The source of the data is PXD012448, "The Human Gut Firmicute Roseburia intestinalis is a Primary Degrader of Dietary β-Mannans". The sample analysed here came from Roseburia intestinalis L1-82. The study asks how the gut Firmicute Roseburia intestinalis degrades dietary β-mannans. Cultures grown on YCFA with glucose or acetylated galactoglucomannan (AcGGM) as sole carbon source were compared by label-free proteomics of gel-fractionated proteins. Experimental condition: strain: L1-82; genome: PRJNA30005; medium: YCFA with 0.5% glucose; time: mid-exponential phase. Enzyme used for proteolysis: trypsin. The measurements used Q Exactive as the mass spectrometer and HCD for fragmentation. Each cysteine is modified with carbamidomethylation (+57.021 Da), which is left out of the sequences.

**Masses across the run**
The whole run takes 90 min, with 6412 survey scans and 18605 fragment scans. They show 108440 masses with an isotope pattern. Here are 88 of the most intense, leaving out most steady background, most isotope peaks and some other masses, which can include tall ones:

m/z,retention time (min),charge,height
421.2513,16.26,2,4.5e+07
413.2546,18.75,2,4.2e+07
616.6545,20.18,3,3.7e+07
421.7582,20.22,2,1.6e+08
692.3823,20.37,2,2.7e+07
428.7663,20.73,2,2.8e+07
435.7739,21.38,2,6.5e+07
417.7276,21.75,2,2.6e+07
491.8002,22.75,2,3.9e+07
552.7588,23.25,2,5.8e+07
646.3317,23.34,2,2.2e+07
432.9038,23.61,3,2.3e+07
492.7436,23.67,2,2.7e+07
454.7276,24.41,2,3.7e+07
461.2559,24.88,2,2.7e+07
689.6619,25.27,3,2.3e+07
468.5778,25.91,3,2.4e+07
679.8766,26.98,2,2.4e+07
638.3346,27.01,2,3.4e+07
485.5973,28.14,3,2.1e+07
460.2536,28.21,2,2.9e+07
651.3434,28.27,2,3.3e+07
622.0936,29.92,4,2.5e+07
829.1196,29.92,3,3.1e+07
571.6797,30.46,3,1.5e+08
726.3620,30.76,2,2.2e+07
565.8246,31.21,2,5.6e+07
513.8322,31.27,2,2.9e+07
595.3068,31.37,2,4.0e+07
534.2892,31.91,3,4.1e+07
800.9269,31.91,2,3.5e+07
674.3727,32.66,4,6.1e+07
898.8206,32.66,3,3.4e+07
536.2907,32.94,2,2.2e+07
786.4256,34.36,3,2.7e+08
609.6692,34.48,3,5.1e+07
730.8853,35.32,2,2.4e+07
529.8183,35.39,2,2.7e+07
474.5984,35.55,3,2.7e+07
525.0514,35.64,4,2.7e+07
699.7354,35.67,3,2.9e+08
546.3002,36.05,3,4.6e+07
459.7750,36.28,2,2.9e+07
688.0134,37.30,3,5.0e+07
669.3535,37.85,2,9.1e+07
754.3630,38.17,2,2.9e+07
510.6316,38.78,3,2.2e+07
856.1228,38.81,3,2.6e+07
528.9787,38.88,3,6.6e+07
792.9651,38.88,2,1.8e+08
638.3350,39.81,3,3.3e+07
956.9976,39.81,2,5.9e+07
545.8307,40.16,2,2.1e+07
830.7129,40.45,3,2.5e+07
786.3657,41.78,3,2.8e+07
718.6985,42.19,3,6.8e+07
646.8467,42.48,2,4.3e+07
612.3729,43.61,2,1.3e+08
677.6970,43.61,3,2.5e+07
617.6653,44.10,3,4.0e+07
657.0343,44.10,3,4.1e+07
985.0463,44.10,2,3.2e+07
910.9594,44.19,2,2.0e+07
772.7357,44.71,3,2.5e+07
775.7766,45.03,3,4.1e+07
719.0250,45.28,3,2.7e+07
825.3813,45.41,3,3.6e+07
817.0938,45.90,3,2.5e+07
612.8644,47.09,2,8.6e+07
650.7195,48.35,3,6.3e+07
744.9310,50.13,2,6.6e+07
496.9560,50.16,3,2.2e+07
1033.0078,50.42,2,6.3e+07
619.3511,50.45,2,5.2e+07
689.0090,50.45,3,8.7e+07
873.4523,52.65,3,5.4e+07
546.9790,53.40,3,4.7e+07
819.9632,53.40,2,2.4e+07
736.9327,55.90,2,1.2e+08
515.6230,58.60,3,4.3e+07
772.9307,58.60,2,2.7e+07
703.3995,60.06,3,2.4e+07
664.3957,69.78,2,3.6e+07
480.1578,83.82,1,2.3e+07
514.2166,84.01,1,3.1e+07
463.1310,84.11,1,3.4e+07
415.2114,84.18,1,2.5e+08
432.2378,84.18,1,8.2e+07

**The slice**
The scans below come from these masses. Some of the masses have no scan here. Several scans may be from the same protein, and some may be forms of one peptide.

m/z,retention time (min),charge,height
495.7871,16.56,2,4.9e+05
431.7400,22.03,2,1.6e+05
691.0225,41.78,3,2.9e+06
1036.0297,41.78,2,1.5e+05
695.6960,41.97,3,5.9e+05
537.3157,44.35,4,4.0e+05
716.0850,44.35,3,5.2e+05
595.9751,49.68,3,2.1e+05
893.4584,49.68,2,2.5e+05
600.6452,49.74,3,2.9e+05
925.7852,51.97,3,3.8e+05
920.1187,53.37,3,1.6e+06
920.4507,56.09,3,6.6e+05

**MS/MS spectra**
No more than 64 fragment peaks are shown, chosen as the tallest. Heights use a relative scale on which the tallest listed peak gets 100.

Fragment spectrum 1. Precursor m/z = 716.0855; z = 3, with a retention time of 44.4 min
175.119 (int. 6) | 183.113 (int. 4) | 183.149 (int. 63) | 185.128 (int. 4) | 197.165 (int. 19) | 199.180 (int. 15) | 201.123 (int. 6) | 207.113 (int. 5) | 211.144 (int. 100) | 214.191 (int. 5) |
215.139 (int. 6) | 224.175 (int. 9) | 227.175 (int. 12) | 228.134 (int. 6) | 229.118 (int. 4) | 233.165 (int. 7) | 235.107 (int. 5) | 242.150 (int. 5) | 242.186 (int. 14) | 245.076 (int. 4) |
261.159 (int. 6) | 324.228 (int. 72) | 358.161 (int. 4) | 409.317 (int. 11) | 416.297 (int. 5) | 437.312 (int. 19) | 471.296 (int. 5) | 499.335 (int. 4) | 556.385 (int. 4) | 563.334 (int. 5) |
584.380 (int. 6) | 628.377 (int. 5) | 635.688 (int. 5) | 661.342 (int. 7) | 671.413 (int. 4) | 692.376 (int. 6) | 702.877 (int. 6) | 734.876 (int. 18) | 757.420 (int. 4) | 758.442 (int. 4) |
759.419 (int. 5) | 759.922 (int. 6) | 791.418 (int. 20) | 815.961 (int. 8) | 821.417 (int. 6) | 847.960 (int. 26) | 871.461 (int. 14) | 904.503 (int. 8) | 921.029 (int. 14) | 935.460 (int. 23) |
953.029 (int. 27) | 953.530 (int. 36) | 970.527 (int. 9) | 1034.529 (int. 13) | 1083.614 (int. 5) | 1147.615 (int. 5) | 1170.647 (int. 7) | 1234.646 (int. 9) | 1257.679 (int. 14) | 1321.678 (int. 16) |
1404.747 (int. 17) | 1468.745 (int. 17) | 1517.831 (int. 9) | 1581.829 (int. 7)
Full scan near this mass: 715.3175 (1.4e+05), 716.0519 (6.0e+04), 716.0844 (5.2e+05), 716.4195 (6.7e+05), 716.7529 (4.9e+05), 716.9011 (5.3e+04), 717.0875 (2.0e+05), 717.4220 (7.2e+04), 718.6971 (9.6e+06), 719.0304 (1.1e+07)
Ion assignments:
y3 +RIK 416.297
y4 +M[+15.9949] 563.334
y5 +E 692.376
y6 +E 821.417
y7 +N 935.460
y8 +V 1034.529
y9 +L 1147.615
y10 +S 1234.646
y11 +S 1321.678
y11^2 661.342
y12 +F 1468.745
y12^2 734.876
y13 +I 1581.829
y13^2 791.418
y14^2 +I 847.960
y15^2 +L 904.503
y16^2 +P 953.029
y16^3 635.688
b2 +KI 242.186
y4-CH4SO 499.335
y5-CH4SO 628.377
y6-CH4SO 757.420
y7-CH4SO 871.461
y8-CH4SO 970.527
y9-CH4SO 1083.614
y10-CH4SO 1170.647
y11-CH4SO 1257.679
y12-CH4SO 1404.747
y12-CH4SO^2 702.877
y13-CH4SO 1517.831
y13-CH4SO^2 759.419
y14-CH4SO^2 815.961
y16-CH4SO^2 921.029
b2-H2O 224.175
a2 214.191
int. IPL 324.228
int. IPLI 437.312
int. PLIIF 584.380
int. PLIIFS 671.413
y13-CH4SO^2 iso1 759.922
y16^2 iso1 953.530
Proposed peptides:
1. KIPLIIFSSLVNEEM[+15.9949]RIK - high, 99%

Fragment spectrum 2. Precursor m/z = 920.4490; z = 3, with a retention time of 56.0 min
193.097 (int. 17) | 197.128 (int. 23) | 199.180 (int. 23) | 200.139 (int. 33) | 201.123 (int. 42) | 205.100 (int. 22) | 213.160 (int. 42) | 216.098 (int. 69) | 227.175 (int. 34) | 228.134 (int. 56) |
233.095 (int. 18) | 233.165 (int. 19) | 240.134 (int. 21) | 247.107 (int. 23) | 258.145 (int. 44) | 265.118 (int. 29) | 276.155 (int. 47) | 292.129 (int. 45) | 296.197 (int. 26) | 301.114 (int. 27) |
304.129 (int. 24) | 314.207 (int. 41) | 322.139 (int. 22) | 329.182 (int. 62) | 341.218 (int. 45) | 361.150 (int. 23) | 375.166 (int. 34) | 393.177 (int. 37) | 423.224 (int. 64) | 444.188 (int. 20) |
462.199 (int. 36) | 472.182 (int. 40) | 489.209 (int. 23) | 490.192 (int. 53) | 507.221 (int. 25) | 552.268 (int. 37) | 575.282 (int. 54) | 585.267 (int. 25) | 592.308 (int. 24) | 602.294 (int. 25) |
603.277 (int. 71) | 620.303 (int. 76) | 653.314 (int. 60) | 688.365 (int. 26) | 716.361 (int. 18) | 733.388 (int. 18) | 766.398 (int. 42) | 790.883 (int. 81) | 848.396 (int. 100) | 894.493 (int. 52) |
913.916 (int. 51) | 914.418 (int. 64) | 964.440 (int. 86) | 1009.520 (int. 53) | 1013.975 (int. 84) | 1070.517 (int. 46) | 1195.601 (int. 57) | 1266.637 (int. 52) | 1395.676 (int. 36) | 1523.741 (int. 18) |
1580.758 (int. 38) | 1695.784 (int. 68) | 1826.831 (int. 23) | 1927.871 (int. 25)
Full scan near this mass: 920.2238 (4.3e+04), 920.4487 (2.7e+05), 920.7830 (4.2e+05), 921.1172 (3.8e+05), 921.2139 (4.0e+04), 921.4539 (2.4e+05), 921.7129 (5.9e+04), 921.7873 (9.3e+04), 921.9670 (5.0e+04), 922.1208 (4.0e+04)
Ion assignments:
y2 +EK 276.155
y3 +F 423.224
y4 +E 552.268
y5 +T 653.314
y6 +L 766.398
y7 +K 894.493
y8 +D 1009.520
y9 +W 1195.601
y10 +A 1266.637
y11 +E 1395.676
y12 +Q 1523.741
y13 +G 1580.758
y13^2 790.883
y14 +N[+0.9840] 1695.784
y14^2 848.396
y15 +M 1826.831
y15^2 913.916
y16 +T 1927.871
y16^2 964.440
y17^2 +V 1013.975
y18^2 +I 1070.517
b3 +AGY 292.129
b4 +T 393.177
b5 +N 507.221
b6 +L 620.303
b7 +I 733.388
y2-H2O 258.145
b4-H2O 375.166
b5-H2O 489.209
b5-NH3 490.192
b6-H2O 602.294
b6-NH3 603.277
b7-NH3 716.361
a6 592.308
int. LI-CO 199.180
int. NL-CO 200.139
int. VT 201.123
int. TM-CO 205.100
int. IV 213.160
int. TN 216.098
int. LI 227.175
int. NL 228.134
int. TM 233.095
int. YT-H2O 247.107
int. YT 265.118
int. IVT-H2O 296.197
int. N[+0.9840]GQ 301.114
int. GYT-H2O 304.129
int. IVT 314.207
int. GYT 322.139
int. TNL 329.182
int. NLI 341.218
y15^2 iso1 914.418
Proposed peptides:
1. AGYTNLIVTMN[+0.9840]GQEAWDKLTEFEK - high, 99%

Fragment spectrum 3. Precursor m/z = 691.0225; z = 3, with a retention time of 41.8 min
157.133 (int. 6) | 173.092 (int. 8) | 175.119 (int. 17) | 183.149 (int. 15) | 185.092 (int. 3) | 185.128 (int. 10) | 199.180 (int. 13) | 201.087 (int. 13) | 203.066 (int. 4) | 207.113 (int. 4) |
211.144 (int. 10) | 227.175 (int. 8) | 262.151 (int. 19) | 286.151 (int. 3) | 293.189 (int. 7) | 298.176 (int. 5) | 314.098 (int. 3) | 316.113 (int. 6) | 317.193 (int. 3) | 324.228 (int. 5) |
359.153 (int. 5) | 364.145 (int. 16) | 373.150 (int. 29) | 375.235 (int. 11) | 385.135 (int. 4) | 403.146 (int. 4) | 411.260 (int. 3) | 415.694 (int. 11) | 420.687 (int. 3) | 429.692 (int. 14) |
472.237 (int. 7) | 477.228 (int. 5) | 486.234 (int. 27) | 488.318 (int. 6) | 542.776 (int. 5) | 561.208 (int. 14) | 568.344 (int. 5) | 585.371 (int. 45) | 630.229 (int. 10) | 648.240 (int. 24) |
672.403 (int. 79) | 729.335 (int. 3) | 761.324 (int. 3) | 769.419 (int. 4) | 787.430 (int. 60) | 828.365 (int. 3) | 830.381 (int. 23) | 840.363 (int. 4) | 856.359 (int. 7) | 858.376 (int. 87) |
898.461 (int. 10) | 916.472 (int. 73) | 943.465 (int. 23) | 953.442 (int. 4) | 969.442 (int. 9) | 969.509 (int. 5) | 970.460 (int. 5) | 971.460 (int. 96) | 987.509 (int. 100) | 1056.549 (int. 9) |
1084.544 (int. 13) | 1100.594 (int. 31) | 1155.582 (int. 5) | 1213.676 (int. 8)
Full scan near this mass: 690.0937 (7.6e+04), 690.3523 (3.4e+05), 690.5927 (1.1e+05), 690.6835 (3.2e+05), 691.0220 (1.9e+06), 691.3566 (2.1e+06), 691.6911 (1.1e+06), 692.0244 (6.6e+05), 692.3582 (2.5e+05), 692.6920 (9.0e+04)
Ion assignments:
y1 +R 175.119
y2 +S 262.151
y3 +L 375.235
y4 +L 488.318
y5 +P 585.371
y5^2 293.189
y6 +S 672.403
y7 +D 787.430
y8 +E 916.472
y9 +A 987.509
y10 +I 1100.594
y11 +L 1213.676
b2 +ER 286.151
b4 +CD 561.208
b5 +S 648.240
b6^2 +P 373.150
b7 +I 858.376
b7^2 429.692
b8 +L 971.460
b8^2 486.234
b9 +I 1084.544
b9^2 542.776
b10 +A 1155.582
y5-NH3 568.344
y7-H2O 769.419
y8-H2O 898.461
b5-H2O 630.229
b5-NH3^2 316.113
b6-H2O^2 364.145
b7-H2O 840.363
b7-H2O^2 420.687
b8-H2O 953.442
b8-H2O^2 477.228
a7 830.381
a8 943.465
a9 1056.549
int. IA-CO 157.133
int. AE-CO 173.092
int. PI-CO 183.149
int. SP 185.092
int. IA 185.128
int. IL-CO 199.180
int. AE 201.087
int. DS 203.066
int. PI 211.144
int. IL 227.175
int. SPI 298.176
int. PIL 324.228
int. AEDS 403.146
int. SPIL 411.260
Proposed peptides:
1. ERCDSPILIAEDSPLLSR - high, 99%

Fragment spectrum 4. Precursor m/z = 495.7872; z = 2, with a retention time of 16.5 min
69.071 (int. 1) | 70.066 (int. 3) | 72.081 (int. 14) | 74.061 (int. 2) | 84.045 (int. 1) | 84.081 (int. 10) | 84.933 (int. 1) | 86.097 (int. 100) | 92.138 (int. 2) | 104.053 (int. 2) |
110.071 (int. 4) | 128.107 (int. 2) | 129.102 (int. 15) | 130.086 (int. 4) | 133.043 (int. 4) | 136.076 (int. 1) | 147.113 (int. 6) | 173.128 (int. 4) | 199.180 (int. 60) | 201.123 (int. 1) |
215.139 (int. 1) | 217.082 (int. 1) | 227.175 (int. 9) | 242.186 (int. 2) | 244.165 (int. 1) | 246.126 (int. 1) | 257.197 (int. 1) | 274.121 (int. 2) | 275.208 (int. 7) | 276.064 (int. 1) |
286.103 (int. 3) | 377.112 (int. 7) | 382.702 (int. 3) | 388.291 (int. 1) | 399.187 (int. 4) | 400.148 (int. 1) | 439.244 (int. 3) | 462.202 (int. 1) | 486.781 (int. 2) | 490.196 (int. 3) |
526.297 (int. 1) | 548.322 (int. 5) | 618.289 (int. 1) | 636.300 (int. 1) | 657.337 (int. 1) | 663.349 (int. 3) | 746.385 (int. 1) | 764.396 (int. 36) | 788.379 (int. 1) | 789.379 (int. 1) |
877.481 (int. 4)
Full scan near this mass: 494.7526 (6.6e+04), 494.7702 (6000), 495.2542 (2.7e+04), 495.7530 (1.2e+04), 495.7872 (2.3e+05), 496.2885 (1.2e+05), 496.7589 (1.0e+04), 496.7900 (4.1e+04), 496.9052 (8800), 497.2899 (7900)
Ion assignments:
y1 +K 147.113
y2 +K 275.208
y3 +L 388.291
y4 +C 548.322
y5 +D 663.349
y6 +T 764.396
y6^2 382.702
y7 +I 877.481
y7^2 439.244
b2 +LI 227.175
y1-H2O 129.102
y1-NH3 130.086
y2-H2O 257.197
y6-H2O 746.385
a2 199.180
precursor-H2O^2 486.781
int. IT 215.139
int. TD 217.082
int. LK 242.186
int. CL-CO 246.126
int. CL 274.121
int. DC 276.064
int. TDC 377.112
int. ITDC 490.196
immonium T 74.061
immonium K-NH3 84.081
immonium L/I 86.097
immonium C(cam) 133.043
Proposed peptides:
1. LITDCLKK - high, 99%

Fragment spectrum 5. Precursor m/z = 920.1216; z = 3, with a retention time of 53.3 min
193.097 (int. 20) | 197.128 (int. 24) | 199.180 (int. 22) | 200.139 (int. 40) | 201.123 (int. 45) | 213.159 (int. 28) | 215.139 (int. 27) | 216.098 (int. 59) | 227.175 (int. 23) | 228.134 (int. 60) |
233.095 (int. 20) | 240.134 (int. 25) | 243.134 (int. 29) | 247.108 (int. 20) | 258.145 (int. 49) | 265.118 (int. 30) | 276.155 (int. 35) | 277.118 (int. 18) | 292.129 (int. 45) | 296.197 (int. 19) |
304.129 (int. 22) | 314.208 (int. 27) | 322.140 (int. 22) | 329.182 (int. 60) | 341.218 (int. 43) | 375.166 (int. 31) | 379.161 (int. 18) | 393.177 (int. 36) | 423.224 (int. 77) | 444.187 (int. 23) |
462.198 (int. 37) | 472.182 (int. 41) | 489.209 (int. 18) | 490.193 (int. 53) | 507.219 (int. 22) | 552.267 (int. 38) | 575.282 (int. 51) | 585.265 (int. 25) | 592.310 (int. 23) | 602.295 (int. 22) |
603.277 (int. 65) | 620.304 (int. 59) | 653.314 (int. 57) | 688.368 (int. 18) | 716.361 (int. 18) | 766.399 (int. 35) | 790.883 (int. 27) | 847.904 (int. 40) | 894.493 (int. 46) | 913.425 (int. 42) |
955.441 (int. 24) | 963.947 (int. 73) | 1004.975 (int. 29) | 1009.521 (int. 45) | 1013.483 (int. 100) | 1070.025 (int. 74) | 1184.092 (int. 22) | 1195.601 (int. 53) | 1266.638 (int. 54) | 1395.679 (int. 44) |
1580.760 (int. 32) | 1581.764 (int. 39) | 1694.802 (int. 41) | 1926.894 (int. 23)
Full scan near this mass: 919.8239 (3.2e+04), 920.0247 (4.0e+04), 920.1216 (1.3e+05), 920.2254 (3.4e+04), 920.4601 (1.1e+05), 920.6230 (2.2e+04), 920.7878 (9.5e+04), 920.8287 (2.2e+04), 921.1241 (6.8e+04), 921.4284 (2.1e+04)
Compared with scan 2, this peptide measures about 0.98 Da lighter. Recurring here: that scan's y6, y7, y8, y9, y10, y11, y13 and y13^2. Moved by the same mass, divided by the ion's charge: scan 2's y14 to 1694.802, y14^2 to 847.904, y15^2 to 913.425, y16 to 1926.894, y16^2 to 963.947.
Ion assignments:
y2 +EK 276.155
y3 +F 423.224
y4 +E 552.267
y5 +T 653.314
y6 +L 766.399
y7 +K 894.493
y8 +D 1009.521
y9 +W 1195.601
y10 +A 1266.638
y11 +E 1395.679
y13 +GQ 1580.760
y13^2 790.883
y14 +N 1694.802
y14^2 847.904
y15^2 +M 913.425
y16 +T 1926.894
y16^2 963.947
y17^2 +V 1013.483
y18^2 +I 1070.025
b3 +AGY 292.129
b4 +T 393.177
b5 +N 507.219
b6 +L 620.304
y2-H2O 258.145
y16-NH3^2 955.441
y17-NH3^2 1004.975
b4-H2O 375.166
b5-H2O 489.209
b5-NH3 490.193
b6-H2O 602.295
b6-NH3 603.277
b7-NH3 716.361
a6 592.310
int. LT-H2O 197.128
int. LI-CO 199.180
int. NL-CO 200.139
int. VT 201.123
int. IV 213.159
int. LT 215.139
int. TN 216.098
int. LI 227.175
int. NL 228.134
int. TM 233.095
int. YT-H2O 247.108
int. YT 265.118
int. EF 277.118
int. IVT-H2O 296.197
int. GYT-H2O 304.129
int. IVT 314.208
int. GYT 322.140
int. TNL 329.182
int. NLI 341.218
int. YTN 379.161
y13 iso1 1581.764
Proposed peptides:
1. AGYTNLIVTMNGQEAWDKLTEFEK - high, 99%

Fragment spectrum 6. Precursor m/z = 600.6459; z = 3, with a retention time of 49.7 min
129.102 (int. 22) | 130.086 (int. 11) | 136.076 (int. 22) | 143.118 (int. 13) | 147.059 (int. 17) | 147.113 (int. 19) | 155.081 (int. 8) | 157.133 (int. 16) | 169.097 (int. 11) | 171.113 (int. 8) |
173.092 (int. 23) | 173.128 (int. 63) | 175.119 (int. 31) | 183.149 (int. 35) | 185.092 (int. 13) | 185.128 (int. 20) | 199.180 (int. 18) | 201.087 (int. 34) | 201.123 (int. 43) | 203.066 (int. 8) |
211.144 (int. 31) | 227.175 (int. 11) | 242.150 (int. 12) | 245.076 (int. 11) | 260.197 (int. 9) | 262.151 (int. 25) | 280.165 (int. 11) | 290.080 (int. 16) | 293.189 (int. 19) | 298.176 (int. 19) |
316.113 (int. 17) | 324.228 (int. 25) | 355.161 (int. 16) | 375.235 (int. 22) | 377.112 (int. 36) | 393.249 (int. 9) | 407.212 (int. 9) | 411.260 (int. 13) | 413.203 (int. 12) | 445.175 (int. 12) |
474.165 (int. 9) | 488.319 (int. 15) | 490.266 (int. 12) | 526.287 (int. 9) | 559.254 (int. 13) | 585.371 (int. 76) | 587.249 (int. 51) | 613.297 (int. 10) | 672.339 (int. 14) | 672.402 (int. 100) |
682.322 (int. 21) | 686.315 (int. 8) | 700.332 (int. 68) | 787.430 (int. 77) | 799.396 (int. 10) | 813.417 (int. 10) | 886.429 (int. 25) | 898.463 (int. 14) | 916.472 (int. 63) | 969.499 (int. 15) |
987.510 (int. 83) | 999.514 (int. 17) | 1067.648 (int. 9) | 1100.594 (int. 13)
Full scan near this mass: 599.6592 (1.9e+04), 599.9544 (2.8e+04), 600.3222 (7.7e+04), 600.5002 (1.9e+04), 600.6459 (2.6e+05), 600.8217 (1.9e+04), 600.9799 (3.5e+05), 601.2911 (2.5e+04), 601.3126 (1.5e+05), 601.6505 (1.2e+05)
Ion assignments: no assignments
Proposed peptides: no peptide assigned

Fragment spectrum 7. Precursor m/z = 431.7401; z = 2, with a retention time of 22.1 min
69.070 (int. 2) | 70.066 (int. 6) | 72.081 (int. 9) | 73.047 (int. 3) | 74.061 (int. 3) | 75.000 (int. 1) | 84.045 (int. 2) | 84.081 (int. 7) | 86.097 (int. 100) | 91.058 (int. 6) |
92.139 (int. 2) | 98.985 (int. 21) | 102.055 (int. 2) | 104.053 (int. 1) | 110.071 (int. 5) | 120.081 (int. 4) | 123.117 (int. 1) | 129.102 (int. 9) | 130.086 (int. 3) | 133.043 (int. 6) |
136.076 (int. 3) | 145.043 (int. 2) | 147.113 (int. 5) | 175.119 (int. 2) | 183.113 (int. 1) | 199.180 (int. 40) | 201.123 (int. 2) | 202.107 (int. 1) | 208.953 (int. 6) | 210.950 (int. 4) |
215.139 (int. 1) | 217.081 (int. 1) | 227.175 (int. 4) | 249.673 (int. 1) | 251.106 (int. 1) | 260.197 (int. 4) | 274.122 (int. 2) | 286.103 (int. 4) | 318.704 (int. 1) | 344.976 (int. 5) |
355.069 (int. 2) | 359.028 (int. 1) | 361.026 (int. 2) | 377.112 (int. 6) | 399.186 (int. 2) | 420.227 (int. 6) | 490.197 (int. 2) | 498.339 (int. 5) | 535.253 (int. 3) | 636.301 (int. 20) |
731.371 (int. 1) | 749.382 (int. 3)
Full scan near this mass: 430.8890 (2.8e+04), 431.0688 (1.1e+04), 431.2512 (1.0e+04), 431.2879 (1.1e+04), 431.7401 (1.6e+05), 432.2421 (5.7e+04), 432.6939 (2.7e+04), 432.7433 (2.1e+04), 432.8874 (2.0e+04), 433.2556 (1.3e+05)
Relative to scan 4, this peptide measures about 128.09 Da lighter. Shared peaks include scan 4's b2 and y1. Shifted by that mass: scan 4's y3 to 260.197 (y2 here), y4 to 420.227 (y3 here), y5 to 535.253 (y4 here), y6 to 636.301 (y5 here), y7 to 749.382 (y6 here).
Ion assignments:
y1 +K 147.113
y2 +L 260.197
y3 +C 420.227
y4 +D 535.253
y5 +T 636.301
y6 +I 749.382
b2 +LI 227.175
y1-H2O 129.102
y1-NH3 130.086
y6-H2O 731.371
a2 199.180
int. IT 215.139
int. TD 217.081
int. CL 274.122
int. TDC 377.112
int. ITDC 490.197
immonium T 74.061
immonium K-NH3 84.081
immonium L/I 86.097
immonium C(cam) 133.043
Proposed peptides:
1. LITDCLK - high, 99%

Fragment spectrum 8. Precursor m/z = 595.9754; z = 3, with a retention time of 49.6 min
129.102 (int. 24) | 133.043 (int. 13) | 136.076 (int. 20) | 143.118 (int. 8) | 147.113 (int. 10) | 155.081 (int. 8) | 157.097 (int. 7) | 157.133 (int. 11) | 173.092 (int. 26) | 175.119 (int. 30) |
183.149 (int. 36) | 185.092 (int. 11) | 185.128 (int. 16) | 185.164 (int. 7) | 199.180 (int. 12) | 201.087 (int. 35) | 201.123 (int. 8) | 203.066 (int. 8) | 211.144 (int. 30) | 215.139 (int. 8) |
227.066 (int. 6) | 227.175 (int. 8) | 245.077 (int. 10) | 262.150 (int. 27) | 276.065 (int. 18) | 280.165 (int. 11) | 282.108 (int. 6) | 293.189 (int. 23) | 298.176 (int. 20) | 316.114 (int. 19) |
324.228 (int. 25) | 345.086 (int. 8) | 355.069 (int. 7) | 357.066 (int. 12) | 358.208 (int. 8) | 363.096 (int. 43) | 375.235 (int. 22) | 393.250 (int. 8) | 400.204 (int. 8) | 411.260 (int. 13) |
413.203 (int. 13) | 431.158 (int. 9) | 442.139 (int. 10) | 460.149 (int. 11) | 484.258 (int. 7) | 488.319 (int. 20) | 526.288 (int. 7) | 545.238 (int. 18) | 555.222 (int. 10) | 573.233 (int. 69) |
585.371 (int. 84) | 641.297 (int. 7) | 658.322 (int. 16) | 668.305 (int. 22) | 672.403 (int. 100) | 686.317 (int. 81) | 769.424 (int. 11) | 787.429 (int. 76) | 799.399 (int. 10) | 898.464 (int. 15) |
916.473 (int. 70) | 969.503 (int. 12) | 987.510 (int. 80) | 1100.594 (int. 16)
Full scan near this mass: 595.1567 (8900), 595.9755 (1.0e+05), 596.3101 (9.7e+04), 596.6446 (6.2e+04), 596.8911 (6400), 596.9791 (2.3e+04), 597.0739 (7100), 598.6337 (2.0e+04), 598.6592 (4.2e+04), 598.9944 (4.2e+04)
Compared with scan 3, this peptide measures about 285.14 Da lighter. Recurring here: that scan's y4, y5, y5^2, y6, y7, y8, y9 and y10. Shifted by that mass: that scan's b4 to 276.065 (b2 here), b5 to 363.096 (b3 here), b7 to 573.233 (b5 here), b8 to 686.317 (b6 here), b9 to 799.399 (b7 here).
Ion assignments:
y1 +R 175.119
y2 +S 262.150
y3 +L 375.235
y4 +L 488.319
y5 +P 585.371
y5^2 293.189
y6 +S 672.403
y7 +D 787.429
y8 +E 916.473
y9 +A 987.510
y10 +I 1100.594
b2 +CD 276.065
b3 +S 363.096
b4 +P 460.149
b5 +I 573.233
b6 +L 686.317
b7 +I 799.399
y3-NH3 358.208
y7-H2O 769.424
y8-H2O 898.464
y9-H2O 969.503
b3-H2O 345.086
b4-H2O 442.139
b5-H2O 555.222
b6-H2O 668.305
a1 133.043
a5 545.238
a6 658.322
int. SP-CO 157.097
int. IA-CO 157.133
int. AE-CO 173.092
int. PI-CO 183.149
int. SP 185.092
int. IA 185.128
int. IL-CO 199.180
int. AE 201.087
int. LS 201.123
int. DS 203.066
int. PI 211.144
int. ED-H2O 227.066
int. IL 227.175
int. ED 245.077
int. SPI-H2O 280.165
int. SPI 298.176
int. AED 316.114
int. PIL 324.228
int. SPIL 411.260
int. DSPI 413.203
Proposed peptides:
1. CDSPILIAEDSPLLSR - high, 99%

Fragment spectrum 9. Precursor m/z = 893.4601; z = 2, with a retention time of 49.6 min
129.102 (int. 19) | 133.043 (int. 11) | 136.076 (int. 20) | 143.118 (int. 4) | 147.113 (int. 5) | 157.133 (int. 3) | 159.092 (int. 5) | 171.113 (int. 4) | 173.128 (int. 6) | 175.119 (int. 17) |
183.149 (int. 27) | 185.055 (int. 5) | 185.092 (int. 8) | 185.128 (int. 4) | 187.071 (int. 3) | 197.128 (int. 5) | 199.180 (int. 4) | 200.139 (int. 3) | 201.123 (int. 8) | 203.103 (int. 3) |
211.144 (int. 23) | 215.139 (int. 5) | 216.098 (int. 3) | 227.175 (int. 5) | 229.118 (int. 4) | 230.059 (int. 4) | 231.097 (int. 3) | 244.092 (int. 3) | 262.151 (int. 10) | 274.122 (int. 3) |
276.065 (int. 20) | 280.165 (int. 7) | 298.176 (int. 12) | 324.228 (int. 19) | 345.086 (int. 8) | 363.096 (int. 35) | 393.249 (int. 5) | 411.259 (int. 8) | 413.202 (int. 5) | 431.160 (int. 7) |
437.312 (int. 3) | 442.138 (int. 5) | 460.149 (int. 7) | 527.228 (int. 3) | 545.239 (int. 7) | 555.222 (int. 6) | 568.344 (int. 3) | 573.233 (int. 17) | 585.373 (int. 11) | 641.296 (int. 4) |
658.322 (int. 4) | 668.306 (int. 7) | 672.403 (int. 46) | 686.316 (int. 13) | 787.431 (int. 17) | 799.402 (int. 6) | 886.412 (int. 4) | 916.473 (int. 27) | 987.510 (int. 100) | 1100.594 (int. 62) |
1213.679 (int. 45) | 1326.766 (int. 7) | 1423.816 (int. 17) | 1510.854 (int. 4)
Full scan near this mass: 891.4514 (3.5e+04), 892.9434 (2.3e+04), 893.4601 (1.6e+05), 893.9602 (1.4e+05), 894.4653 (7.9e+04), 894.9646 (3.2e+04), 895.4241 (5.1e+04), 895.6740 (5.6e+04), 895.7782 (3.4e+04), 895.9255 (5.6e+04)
Same neutral mass as scan 8, at another charge and at about the same time. Shared peaks include scan 8's y1, y2, y5, y6, y7, y8, y9 and y10.
Ion assignments:
y1 +R 175.119
y2 +S 262.151
y5 +PLL 585.373
y6 +S 672.403
y7 +D 787.431
y8 +E 916.473
y9 +A 987.510
y10 +I 1100.594
y11 +L 1213.679
y12 +I 1326.766
y13 +P 1423.816
y14 +S 1510.854
b2 +CD 276.065
b3 +S 363.096
b4 +P 460.149
b5 +I 573.233
b6 +L 686.316
b7 +I 799.402
y5-NH3 568.344
b3-H2O 345.086
b4-H2O 442.138
b5-H2O 555.222
b6-H2O 668.306
a1 133.043
a5 545.239
a6 658.322
int. IA-CO 157.133
int. LS-CO 173.128
int. PI-CO 183.149
int. SP 185.092
int. IA 185.128
int. IL-CO 199.180
int. LS 201.123
int. PI 211.144
int. IL 227.175
int. SPI-H2O 280.165
int. SPI 298.176
int. PIL 324.228
int. SPIL 411.259
int. DSPI 413.202
int. PILI 437.312
Proposed peptides:
1. CDSPILIAEDSPLLSR - high, 99%

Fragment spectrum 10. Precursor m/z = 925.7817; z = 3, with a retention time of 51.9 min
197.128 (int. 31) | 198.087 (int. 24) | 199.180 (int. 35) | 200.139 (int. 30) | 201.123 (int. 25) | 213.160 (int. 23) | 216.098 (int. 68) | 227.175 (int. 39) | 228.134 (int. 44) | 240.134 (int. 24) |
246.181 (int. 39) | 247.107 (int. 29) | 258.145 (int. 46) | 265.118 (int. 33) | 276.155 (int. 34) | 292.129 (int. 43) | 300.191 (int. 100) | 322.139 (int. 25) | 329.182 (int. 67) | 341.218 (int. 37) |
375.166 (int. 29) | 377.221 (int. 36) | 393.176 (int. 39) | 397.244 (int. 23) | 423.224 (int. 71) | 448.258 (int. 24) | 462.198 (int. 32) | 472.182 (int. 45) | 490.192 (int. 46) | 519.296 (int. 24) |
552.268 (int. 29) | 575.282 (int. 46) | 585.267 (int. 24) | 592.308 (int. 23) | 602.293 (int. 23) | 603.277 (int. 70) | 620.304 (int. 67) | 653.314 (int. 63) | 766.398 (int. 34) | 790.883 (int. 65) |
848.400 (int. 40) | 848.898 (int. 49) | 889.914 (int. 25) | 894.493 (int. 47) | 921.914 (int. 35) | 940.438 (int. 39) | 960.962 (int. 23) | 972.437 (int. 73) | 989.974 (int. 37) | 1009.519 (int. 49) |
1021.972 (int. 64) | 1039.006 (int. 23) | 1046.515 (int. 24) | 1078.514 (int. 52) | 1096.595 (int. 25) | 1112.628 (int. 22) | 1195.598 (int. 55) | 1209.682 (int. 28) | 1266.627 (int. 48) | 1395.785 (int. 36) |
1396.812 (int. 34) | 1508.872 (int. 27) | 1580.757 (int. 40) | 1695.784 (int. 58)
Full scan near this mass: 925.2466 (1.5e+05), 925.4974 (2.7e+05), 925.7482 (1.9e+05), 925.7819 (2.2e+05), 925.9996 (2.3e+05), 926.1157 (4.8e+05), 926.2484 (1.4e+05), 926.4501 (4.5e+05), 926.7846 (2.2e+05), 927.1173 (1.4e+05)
Against scan 2, this peptide measures about 16.00 Da heavier. Shared peaks include that scan's y6, y7, y8, y9, y10, y13^2, y14 and y14^2. Shifted by that mass, divided by the ion's charge: scan 2's y15^2 to 921.914, y16^2 to 972.437, y17^2 to 1021.972, y18^2 to 1078.514.
Ion assignments:
y2 +EK 276.155
y3 +F 423.224
y4 +E 552.268
y5 +T 653.314
y6 +L 766.398
y7 +K 894.493
y8 +D 1009.519
y9 +W 1195.598
y10 +A 1266.627
y13^2 +GQE 790.883
y14 +N[+0.9840] 1695.784
y14^2 848.400
y15^2 +M[+15.9949] 921.914
y16^2 +T 972.437
y17^2 +V 1021.972
y18^2 +I 1078.514
b3 +AGY 292.129
b4 +T 393.176
b6 +NL 620.304
y2-H2O 258.145
y15-CH4SO^2 889.914
y16-CH4SO^2 940.438
y17-CH4SO^2 989.974
y18-CH4SO^2 1046.515
b4-H2O 375.166
b5-NH3 490.192
b6-H2O 602.293
b6-NH3 603.277
a6 592.308
int. TN-H2O 198.087
int. LI-CO 199.180
int. NL-CO 200.139
int. VT 201.123
int. IV 213.160
int. TN 216.098
int. LI 227.175
int. NL 228.134
int. YT-H2O 247.107
int. YT 265.118
int. GYT 322.139
int. TNL 329.182
int. NLI 341.218
y14^2 iso1 848.898
Proposed peptides:
1. AGYTNLIVTM[+15.9949]N[+0.9840]GQEAWDKLTEFEK - high, 99%

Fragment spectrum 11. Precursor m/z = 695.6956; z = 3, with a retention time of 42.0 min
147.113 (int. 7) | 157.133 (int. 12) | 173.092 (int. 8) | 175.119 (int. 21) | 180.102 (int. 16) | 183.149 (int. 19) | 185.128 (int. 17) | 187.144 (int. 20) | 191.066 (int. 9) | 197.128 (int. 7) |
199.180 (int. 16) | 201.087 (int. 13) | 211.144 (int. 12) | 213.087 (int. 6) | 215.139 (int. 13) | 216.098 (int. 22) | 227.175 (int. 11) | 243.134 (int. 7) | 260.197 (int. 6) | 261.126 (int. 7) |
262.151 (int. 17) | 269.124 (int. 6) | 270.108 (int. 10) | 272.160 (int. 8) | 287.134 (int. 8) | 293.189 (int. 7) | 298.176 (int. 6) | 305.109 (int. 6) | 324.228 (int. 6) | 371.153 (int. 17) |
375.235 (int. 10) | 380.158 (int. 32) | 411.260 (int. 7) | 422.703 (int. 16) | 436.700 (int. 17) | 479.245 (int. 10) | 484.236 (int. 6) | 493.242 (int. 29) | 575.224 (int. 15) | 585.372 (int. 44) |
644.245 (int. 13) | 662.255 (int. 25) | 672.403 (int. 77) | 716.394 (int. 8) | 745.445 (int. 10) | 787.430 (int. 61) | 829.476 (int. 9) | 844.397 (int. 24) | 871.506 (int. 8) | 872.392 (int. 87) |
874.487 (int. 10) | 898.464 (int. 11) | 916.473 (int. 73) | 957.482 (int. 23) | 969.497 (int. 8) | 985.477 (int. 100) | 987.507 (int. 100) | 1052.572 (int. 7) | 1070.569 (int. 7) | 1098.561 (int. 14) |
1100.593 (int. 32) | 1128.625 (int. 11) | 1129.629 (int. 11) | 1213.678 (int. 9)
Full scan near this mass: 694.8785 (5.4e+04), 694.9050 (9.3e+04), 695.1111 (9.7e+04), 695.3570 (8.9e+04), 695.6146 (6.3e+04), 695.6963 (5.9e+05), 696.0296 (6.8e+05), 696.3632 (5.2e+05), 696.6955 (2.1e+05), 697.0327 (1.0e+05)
Compared with scan 3, the neutral mass is about 14.02 Da heavier. Shared peaks include that scan's y5, y5^2, y6, y7, y8, y9, y10 and y11. Shifted by that mass, divided by the ion's charge: that scan's b4 to 575.224, b5 to 662.255, b6^2 to 380.158, b7 to 872.392, b7^2 to 436.700.
Ion assignments:
y1 +R 175.119
y2 +S 262.151
y3 +L 375.235
y5 +PL 585.372
y5^2 293.189
y6 +S 672.403
y7 +D 787.430
y8 +E 916.473
y9 +A 987.507
y10 +I 1100.593
y11 +L 1213.678
b4 575.224
b5 +S 662.255
b6^2 +P 380.158
b7 +I 872.392
b7^2 436.700
b8 +L 985.477
b8^2 493.242
b9 +I 1098.561
y8-H2O 898.464
y9-H2O 969.497
b2-NH3 269.124
b5-H2O 644.245
b6-H2O^2 371.153
b8-H2O^2 484.236
a7 844.397
a8 957.482
a9 1070.569
int. IA-CO 157.133
int. AE-CO 173.092
int. PI-CO 183.149
int. IA 185.128
int. IL-CO 199.180
int. AE 201.087
int. PI 211.144
int. IL 227.175
int. SPI 298.176
int. PIL 324.228
int. SPIL 411.260
Proposed peptides:
1. ERCD[+14.0157]SPILIAEDSPLLSR - medium, 65%
2. ER[+14.0157]CDSPILIAEDSPLLSR - very low, 15%
3. E[+14.0157]RCDSPILIAEDSPLLSR - very low, 10%
The peaks do not settle the modification site.

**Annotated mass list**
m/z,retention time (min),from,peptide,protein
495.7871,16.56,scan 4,LITDCLKK,cheV
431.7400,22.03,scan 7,LITDCLK,cheV
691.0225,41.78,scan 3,ERCDSPILIAEDSPLLSR,cheV
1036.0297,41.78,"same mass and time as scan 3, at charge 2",ERCDSPILIAEDSPLLSR,cheV
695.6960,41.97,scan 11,ERCD[+14.0157]SPILIAEDSPLLSR (site uncertain),cheV
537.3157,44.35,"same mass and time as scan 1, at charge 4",KIPLIIFSSLVNEEM[+15.9949]RIK,cheV
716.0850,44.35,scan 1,KIPLIIFSSLVNEEM[+15.9949]RIK,cheV
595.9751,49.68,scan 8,CDSPILIAEDSPLLSR,cheV
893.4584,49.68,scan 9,CDSPILIAEDSPLLSR,cheV
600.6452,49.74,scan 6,unknown,-
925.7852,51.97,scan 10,AGYTNLIVTM[+15.9949]N[+0.9840]GQEAWDKLTEFEK,cheV
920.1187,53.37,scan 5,AGYTNLIVTMNGQEAWDKLTEFEK,cheV
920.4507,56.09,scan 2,AGYTNLIVTMN[+0.9840]GQEAWDKLTEFEK,cheV

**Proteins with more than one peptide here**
- Scans 1, 2, 3, 4, 5, 7, 8, 9, 10 and 11: 6 peptides of Stage 0 sporulation protein A homolog (cheV, C7G6V9). These scans cover residues 168-217 and 254-271 of its 302 residues.